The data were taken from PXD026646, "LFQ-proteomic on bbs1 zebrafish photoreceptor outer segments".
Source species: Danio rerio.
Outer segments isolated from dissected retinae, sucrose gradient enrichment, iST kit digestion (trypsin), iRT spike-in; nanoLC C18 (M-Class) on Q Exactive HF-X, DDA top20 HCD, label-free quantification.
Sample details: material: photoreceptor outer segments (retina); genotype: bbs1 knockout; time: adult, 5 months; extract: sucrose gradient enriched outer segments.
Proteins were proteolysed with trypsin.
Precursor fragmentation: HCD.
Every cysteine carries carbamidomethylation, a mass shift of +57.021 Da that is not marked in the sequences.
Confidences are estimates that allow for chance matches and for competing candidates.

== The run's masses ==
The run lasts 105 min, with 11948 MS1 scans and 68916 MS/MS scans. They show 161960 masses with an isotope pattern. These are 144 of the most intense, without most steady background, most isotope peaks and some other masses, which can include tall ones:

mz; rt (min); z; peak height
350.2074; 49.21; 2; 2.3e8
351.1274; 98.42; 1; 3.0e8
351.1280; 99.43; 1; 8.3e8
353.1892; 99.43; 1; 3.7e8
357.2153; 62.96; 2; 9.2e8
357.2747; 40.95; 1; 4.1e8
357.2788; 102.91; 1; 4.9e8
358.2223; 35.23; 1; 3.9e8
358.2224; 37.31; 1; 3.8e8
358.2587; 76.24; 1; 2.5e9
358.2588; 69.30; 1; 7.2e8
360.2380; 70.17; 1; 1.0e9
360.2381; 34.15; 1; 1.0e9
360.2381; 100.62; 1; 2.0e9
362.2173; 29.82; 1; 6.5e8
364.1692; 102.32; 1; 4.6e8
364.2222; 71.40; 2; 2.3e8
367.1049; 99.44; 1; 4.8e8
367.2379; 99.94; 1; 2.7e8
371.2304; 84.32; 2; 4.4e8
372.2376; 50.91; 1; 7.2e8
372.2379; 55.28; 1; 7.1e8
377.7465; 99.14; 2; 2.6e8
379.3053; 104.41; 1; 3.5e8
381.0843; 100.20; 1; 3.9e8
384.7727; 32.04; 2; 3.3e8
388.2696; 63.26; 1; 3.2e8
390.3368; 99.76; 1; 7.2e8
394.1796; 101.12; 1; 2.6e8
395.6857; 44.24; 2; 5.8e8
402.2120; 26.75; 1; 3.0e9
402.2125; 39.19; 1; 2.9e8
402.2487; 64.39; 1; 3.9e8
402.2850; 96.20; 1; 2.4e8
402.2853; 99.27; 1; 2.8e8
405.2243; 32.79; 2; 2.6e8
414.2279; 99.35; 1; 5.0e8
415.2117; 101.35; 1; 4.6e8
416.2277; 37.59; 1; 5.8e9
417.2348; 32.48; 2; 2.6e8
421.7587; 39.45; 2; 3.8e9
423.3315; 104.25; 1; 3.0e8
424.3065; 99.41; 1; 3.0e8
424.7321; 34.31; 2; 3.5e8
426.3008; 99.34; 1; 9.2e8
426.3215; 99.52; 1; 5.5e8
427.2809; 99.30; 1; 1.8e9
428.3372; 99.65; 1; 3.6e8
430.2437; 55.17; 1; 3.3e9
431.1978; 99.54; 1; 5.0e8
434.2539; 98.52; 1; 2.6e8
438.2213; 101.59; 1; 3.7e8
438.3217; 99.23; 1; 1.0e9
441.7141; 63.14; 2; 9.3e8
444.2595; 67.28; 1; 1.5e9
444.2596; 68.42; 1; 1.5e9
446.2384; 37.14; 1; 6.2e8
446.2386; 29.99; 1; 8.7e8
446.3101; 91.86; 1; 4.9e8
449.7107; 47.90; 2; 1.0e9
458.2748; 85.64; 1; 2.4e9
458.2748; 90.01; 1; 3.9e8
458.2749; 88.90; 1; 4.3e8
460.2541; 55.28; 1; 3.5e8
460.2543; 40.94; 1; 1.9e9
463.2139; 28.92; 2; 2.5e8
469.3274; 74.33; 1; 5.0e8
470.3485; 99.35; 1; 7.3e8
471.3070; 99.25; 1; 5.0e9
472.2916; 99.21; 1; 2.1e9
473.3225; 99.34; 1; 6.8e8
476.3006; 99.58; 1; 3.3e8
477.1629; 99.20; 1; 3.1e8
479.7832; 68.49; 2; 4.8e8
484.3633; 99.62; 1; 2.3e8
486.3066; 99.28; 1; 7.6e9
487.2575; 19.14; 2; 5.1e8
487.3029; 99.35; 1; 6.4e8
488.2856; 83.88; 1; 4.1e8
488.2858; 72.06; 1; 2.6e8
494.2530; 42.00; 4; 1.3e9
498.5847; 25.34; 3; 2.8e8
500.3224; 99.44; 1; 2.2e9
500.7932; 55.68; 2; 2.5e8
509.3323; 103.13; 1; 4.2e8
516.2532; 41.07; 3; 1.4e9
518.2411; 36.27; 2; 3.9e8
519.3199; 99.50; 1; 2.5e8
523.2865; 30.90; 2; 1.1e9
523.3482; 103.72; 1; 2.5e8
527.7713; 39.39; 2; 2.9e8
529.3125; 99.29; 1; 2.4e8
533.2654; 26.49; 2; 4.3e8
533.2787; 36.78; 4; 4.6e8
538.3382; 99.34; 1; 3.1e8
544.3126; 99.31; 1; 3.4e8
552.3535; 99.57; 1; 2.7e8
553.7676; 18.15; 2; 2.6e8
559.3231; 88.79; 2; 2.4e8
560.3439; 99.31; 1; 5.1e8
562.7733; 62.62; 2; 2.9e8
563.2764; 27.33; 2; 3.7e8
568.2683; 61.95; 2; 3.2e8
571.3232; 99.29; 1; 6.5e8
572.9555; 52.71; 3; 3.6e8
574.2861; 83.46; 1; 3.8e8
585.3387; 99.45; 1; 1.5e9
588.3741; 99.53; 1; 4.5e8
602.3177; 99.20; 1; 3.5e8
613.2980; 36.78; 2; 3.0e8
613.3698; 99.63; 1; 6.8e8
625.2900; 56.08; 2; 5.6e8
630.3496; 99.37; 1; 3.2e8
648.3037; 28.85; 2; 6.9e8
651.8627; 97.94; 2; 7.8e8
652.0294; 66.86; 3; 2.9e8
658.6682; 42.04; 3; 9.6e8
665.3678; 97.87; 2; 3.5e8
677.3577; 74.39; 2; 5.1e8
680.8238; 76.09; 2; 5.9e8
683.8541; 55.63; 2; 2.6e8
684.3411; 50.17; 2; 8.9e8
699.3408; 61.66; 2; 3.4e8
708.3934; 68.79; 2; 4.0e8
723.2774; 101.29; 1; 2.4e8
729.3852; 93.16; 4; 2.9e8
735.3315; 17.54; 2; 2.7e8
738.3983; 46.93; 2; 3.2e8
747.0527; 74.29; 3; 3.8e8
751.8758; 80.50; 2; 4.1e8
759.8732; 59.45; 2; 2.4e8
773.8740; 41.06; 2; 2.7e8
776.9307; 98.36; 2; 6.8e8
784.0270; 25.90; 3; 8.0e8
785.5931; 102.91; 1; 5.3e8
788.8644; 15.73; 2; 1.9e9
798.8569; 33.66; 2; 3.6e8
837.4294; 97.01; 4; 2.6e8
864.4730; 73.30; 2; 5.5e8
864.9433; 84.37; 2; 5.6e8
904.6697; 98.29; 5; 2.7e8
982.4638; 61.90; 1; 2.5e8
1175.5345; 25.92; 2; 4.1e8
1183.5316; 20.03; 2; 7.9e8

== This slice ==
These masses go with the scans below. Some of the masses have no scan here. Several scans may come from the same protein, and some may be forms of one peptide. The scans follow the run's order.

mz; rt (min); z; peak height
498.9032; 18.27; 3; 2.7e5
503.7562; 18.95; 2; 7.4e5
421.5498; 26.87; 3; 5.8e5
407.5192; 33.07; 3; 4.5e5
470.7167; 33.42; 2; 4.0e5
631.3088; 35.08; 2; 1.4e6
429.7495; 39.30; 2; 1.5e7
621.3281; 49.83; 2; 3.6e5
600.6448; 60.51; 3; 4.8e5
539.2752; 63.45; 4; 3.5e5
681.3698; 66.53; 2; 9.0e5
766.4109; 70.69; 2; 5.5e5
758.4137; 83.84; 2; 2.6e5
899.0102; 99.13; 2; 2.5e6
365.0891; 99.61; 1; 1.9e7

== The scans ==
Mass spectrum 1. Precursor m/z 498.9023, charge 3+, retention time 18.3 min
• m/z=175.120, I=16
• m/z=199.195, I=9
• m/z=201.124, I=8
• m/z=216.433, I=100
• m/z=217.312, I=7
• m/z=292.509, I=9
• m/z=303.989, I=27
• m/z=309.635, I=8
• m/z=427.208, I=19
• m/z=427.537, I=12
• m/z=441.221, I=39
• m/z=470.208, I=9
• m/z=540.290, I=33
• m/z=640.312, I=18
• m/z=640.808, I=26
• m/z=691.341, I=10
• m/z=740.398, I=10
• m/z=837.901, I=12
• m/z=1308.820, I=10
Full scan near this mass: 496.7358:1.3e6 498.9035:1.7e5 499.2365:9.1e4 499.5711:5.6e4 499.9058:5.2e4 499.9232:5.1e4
Leading candidate: SQHGESESIVHER (high)
Source protein: Filaggrin-2 (FLG2, Q5D862, Homo sapiens), a common contaminant
Peak annotations: y3 at 441.221 | y4 at 540.290 | y11^2+i at 640.808 | y11^3 at 427.208 | y11^2 at 640.312 | y1 at 175.120 | y6 at 740.398

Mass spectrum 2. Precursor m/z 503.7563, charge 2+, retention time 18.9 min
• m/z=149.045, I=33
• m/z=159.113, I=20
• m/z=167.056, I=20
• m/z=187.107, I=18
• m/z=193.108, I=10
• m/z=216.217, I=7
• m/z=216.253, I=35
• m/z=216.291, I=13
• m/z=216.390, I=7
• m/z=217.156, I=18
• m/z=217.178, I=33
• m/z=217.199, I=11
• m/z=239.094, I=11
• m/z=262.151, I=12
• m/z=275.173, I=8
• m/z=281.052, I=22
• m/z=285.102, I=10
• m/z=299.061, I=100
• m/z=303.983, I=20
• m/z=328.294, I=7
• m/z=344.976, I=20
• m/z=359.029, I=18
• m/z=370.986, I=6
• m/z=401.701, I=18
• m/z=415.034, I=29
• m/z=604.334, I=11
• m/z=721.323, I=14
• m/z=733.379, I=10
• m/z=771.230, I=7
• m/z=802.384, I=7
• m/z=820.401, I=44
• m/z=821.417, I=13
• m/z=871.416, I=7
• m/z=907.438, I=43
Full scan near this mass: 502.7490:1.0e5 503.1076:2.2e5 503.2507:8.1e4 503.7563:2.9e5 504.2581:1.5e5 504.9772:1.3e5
Leading candidate: VSSESIEQK (very high)
Source protein: Eukaryotic translation initiation factor 3 subunit L (eif3l, Q7T2A5)
Peak annotations: y7 at 820.401 | y8 at 907.438 | a2 at 159.113 | b2 at 187.107 | y7-18^2 at 401.701 | y5 at 604.334 | y6 at 733.379 | y2 at 275.173 | y7-18 at 802.384

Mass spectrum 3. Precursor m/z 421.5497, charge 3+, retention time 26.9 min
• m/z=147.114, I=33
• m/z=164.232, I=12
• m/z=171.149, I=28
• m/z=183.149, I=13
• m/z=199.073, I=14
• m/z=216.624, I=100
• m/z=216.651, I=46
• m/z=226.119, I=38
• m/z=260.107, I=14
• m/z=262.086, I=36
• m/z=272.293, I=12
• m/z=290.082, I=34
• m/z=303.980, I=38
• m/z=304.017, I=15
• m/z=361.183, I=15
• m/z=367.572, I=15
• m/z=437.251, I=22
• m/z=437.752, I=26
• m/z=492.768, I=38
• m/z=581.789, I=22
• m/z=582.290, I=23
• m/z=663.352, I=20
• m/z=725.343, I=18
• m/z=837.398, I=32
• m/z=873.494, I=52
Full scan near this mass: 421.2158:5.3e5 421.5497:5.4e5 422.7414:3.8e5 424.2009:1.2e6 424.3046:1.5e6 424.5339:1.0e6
Leading candidate: VCEPLHEHLK selected as M+1 (very high)
Source protein: Platelet-activating factor acetylhydrolase IB subunit alpha1 (pafah1b3, Q7ZTU4)
Peak annotations: y7 at 873.494 | y8-18^2 at 492.768 | y1 at 147.114 | y7^2+i at 437.752 | y9^2+i at 582.290 | y9^2 at 581.789 | y7^2 at 437.251 | y5 at 663.352 | b2 at 260.107

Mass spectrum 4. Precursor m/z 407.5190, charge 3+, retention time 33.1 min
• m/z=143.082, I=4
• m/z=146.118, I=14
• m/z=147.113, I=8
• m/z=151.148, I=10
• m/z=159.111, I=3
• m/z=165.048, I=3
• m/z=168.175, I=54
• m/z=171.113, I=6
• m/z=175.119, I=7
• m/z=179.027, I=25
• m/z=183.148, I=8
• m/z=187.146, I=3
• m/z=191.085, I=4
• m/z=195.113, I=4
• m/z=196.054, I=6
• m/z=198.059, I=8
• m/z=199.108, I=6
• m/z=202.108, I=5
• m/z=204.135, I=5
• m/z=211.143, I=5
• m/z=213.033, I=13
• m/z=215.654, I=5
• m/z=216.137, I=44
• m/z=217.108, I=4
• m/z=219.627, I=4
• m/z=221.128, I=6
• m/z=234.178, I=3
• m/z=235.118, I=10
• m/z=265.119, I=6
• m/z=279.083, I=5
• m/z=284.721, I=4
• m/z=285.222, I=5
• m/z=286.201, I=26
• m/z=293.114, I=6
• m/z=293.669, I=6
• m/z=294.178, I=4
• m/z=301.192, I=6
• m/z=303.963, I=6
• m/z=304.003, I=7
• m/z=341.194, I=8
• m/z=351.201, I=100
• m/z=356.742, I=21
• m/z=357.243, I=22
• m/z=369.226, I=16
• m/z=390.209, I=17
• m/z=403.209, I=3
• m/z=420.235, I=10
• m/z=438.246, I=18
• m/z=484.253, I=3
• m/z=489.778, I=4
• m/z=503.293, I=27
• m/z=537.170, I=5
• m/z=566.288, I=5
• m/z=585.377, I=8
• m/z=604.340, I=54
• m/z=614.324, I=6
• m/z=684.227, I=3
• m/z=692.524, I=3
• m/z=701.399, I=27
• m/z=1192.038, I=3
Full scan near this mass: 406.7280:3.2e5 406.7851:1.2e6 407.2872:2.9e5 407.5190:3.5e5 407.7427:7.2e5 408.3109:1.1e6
Leading candidate: M(+15.99)MEEFVPHGK (low); or MM(+15.99)EEFVPHGK (very low)
Source protein: Nck-associated protein 1 (nckap1, B0S6R1)
Peak annotations for the leading candidate: y4 at 438.246 | y4-18 at 420.235 | y1 at 147.113 | y3 at 341.194 | b2 at 279.083 | y2 at 204.135 | b4 at 537.170 | y4^2 at 219.627

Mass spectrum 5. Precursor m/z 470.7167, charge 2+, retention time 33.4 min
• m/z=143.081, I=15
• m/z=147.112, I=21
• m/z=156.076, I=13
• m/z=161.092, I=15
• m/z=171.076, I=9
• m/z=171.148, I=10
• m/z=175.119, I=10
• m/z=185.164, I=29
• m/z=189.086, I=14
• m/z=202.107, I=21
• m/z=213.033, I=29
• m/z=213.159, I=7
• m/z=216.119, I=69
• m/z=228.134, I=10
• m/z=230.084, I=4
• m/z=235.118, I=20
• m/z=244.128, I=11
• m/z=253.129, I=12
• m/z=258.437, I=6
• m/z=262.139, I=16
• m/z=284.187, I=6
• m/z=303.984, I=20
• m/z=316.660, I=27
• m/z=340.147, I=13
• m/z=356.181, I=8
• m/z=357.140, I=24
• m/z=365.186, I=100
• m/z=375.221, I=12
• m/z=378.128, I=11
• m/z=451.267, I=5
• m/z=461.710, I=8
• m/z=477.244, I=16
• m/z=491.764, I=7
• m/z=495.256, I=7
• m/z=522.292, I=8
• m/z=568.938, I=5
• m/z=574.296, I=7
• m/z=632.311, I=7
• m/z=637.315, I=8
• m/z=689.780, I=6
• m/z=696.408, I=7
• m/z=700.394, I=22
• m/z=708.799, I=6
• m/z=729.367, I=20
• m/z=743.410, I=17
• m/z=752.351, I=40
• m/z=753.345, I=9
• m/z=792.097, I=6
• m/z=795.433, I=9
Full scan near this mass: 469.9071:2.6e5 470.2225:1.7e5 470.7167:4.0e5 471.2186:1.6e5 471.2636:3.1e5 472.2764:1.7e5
Leading candidate: STDDFIDK (very high)
Source protein: Nck-associated protein 1 (nckap1, B0S6R1)
Peak annotations: y6 at 752.351 | y1 at 147.112 | y2 at 262.139 | a2 at 161.092 | b2 at 189.086 | y3 at 375.221 | int(DDF) at 378.128 | y2-18 at 244.128 | b2-18 at 171.076 | precursor-18^2 at 461.710 | y5 at 637.315 | y4 at 522.292

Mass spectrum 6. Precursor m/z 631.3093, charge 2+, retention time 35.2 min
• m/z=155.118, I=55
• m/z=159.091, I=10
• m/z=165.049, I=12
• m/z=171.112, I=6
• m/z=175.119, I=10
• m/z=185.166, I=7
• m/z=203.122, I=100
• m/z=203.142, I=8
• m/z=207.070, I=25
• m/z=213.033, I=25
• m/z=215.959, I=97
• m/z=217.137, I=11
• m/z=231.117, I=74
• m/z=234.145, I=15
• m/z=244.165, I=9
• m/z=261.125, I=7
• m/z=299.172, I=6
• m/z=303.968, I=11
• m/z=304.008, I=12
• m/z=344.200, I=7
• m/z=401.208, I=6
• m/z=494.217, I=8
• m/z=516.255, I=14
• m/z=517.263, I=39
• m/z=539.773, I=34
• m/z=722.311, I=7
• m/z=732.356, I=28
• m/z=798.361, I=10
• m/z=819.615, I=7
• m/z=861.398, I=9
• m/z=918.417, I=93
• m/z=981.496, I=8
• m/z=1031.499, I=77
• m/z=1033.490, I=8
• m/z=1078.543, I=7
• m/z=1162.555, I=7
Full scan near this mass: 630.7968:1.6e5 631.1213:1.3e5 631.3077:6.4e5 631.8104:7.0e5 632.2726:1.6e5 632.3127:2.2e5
Leading candidate: VMLGETNPADSK (very high)
Source protein: Nucleoside diphosphate kinase (nme2b.1, A0AB13A7B3)
Peak annotations: a2 at 203.122 | y9 at 918.417 | y10 at 1031.499 | b2 at 231.117 | y5 at 517.263 | y7 at 732.356 | y2 at 234.145 | y10^2 at 516.255 | y8 at 861.398 | b3 at 344.200 | y11 at 1162.555 | int(LG) at 171.112

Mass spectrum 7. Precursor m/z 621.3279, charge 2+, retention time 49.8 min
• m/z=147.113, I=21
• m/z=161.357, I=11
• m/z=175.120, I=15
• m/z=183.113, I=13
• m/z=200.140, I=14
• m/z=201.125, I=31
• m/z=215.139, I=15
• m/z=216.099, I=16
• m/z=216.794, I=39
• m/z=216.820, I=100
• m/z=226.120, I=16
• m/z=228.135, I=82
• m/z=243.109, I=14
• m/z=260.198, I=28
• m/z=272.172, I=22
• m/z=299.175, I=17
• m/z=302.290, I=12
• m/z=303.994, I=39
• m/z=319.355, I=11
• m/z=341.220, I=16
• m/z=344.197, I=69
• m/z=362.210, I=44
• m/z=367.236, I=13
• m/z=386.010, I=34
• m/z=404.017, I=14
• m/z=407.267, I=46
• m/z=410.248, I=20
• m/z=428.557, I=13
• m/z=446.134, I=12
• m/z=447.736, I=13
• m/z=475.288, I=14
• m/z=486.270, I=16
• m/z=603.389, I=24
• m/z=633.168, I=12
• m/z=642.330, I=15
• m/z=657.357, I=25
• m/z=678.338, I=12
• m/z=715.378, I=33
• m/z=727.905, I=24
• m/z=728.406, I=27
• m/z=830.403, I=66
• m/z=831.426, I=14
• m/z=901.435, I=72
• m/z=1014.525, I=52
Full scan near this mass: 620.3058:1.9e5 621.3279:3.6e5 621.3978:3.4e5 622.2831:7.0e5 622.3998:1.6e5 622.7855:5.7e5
Leading candidate: LNLADTQDVPR (very high)
Source protein: Coiled-coil domain-containing protein 28A isoform X1 (ccdc28a, A0A8M2B561)
Peak annotations: b2 at 228.135 | y8 at 901.435 | y7 at 830.403 | y9 at 1014.525 | y6 at 715.378 | y2 at 272.172 | int(NLA) at 299.175 | b3 at 341.220 | y4 at 486.270 | y1 at 175.120 | a2 at 200.140

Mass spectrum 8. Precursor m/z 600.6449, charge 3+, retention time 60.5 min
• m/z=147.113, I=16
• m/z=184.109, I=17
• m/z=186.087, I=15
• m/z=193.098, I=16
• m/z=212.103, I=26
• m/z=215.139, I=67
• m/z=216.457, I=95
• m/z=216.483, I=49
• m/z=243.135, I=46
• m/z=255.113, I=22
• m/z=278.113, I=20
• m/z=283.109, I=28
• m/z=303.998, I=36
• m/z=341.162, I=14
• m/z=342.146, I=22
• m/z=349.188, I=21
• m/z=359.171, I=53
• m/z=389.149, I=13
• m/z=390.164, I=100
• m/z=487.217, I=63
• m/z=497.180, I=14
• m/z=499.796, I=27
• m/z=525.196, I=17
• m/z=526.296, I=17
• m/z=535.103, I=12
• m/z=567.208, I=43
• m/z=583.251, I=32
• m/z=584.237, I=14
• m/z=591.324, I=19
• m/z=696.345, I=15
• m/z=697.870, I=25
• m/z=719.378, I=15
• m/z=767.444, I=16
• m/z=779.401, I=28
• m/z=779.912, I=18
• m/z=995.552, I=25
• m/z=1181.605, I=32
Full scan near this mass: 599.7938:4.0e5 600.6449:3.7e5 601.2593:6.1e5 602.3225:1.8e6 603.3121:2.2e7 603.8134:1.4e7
Leading candidate: IEYGGVGEEVQIEHIK (high)
Source protein: Carboxymethylenebutenolidase homolog (cmbl, A7MBU9)
Peak annotations: a2 at 215.139 | b2 at 243.135 | y10 at 1181.605 | y14^2 at 779.401 | y13^2 at 697.870 | y8 at 995.552 | int(YGG) at 278.113 | y4 at 526.296 | y1 at 147.113 | y6 at 767.444

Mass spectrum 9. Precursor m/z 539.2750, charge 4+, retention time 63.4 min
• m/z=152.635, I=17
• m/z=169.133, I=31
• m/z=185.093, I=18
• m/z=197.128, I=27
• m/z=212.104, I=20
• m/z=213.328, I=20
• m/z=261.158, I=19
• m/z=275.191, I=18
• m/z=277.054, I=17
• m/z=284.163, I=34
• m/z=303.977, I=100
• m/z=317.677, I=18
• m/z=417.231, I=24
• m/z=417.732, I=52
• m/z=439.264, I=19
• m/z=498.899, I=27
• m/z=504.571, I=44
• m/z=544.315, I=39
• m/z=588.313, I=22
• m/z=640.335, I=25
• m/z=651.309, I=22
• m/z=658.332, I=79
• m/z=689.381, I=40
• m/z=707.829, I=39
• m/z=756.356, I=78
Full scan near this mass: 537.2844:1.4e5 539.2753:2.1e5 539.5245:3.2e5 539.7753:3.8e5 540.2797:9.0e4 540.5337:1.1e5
Leading candidate: FLSPVVPNYENVHPNYHK (high)
Source protein: Eukaryotic translation initiation factor 3 subunit L (eif3l, Q7T2A5)
Peak annotations: y5 at 658.332 | y12^2 at 756.356 | y12^3 at 504.571 | b5 at 544.315 | y11^2 at 707.829 | int(SPV) at 284.163 | b2 at 261.158

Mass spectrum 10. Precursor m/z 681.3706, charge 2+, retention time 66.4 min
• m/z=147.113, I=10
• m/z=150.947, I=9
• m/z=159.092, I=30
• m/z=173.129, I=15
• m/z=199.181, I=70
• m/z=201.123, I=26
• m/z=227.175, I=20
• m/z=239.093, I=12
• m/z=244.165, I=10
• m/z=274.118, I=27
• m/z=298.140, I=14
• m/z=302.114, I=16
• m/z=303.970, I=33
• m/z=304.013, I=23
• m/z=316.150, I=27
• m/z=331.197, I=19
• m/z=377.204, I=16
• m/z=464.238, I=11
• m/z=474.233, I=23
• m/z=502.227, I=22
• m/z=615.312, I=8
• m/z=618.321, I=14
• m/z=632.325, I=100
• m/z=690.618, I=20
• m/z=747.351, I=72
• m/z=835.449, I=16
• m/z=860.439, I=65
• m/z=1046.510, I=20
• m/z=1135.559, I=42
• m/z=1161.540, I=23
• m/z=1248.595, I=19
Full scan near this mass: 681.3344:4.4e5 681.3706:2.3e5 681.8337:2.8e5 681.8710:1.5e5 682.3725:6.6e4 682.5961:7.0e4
Leading candidate: LINGELDYISPK (high)
Source protein: Platelet-activating factor acetylhydrolase IB subunit alpha1 (pafah1b3, Q7ZTU4)
Peak annotations: a2 at 199.181 | y10 at 1135.559 | y8-17^2 at 474.233 | b2 at 227.175 | y3 at 331.197 | y7 at 835.449 | y2 at 244.165 | y1 at 147.113

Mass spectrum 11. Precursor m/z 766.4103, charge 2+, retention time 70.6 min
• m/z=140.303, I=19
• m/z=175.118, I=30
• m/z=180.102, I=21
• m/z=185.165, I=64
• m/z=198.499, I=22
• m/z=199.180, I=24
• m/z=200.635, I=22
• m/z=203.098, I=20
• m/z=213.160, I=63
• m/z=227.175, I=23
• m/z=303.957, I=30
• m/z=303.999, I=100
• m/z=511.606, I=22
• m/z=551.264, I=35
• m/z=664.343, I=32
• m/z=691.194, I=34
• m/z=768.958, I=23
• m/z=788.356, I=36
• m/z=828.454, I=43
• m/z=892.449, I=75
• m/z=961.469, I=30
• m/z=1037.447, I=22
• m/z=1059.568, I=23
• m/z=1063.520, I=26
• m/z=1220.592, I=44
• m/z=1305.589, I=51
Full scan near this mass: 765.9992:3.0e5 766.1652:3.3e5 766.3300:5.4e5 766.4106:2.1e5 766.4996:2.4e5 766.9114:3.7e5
Leading candidate: LVVDNVEVLTQM(+15.99)R (very high)
Source protein: Nck-associated protein 1 (nckap1, B0S6R1)
Peak annotations: y7 at 892.449 | a2 at 185.165 | b2 at 213.160 | y10 at 1220.592 | y7-64 at 828.454 | y4 at 551.264 | y5 at 664.343 | y1 at 175.118

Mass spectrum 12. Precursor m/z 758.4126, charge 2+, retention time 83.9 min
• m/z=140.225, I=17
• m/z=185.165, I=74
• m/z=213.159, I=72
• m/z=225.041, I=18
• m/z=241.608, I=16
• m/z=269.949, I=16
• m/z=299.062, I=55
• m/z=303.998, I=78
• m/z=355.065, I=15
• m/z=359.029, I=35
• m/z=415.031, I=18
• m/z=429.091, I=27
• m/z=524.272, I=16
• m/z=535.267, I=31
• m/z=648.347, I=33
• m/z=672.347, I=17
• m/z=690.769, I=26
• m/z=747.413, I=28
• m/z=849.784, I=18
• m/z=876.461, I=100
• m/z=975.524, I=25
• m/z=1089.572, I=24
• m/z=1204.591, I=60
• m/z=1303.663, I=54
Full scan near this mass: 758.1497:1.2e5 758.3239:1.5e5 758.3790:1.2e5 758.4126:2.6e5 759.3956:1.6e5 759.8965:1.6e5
Against scan 11, this peptide measures about 16.00 Da lighter. Shared peaks include that scan's b2. Shifted by that mass: scan 11's y4 to 535.267, y5 to 648.347, y7 to 876.461, y10 to 1204.591.
Leading candidate: LVVDNVEVLTQMR (very high)
Source protein: Nck-associated protein 1 (nckap1, B0S6R1)
Peak annotations: y7 at 876.461 | a2 at 185.165 | b2 at 213.159 | y10 at 1204.591 | y11 at 1303.663 | y5 at 648.347 | y4 at 535.267 | y6 at 747.413 | y8 at 975.524 | y9 at 1089.572 | b5-17 at 524.272

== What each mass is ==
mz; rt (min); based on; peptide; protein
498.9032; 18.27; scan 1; SQHGESESIVHER; FLG2 of Homo sapiens, a contaminant
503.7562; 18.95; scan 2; VSSESIEQK; eif3l
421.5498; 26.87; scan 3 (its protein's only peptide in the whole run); VCEPLHEHLK selected as M+1; pafah1b3 (rests on one peptide)
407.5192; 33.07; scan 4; M(+15.99)MEEFVPHGK (site uncertain); nckap1
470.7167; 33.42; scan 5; STDDFIDK; nckap1
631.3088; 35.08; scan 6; VMLGETNPADSK; nme2b.1
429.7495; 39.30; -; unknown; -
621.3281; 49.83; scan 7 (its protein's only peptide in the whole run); LNLADTQDVPR; ccdc28a (rests on one peptide)
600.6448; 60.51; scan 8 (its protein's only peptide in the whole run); IEYGGVGEEVQIEHIK; cmbl (rests on one peptide)
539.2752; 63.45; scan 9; FLSPVVPNYENVHPNYHK; eif3l
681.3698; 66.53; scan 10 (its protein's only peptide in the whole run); LINGELDYISPK; pafah1b3 (rests on one peptide)
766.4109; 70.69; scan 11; LVVDNVEVLTQM(+15.99)R; nckap1
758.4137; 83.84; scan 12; LVVDNVEVLTQMR; nckap1
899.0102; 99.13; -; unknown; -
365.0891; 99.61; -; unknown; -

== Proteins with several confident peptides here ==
- Scans 2 and 9: 2 peptides of Eukaryotic translation initiation factor 3 subunit L (eif3l, Q7T2A5). These scans cover residues 78-86 and 419-436 of its 576 residues.
- Scans 3 and 10: 2 peptides of Platelet-activating factor acetylhydrolase IB subunit alpha1 (pafah1b3, Q7ZTU4). These scans cover residues 84-95 and 204-213 of its 221 residues.
- Scans 4, 5, 11 and 12: 3 peptides of Nck-associated protein 1 (nckap1, B0S6R1). These scans cover residues 192-201, 396-403 and 869-881 of its 1128 residues.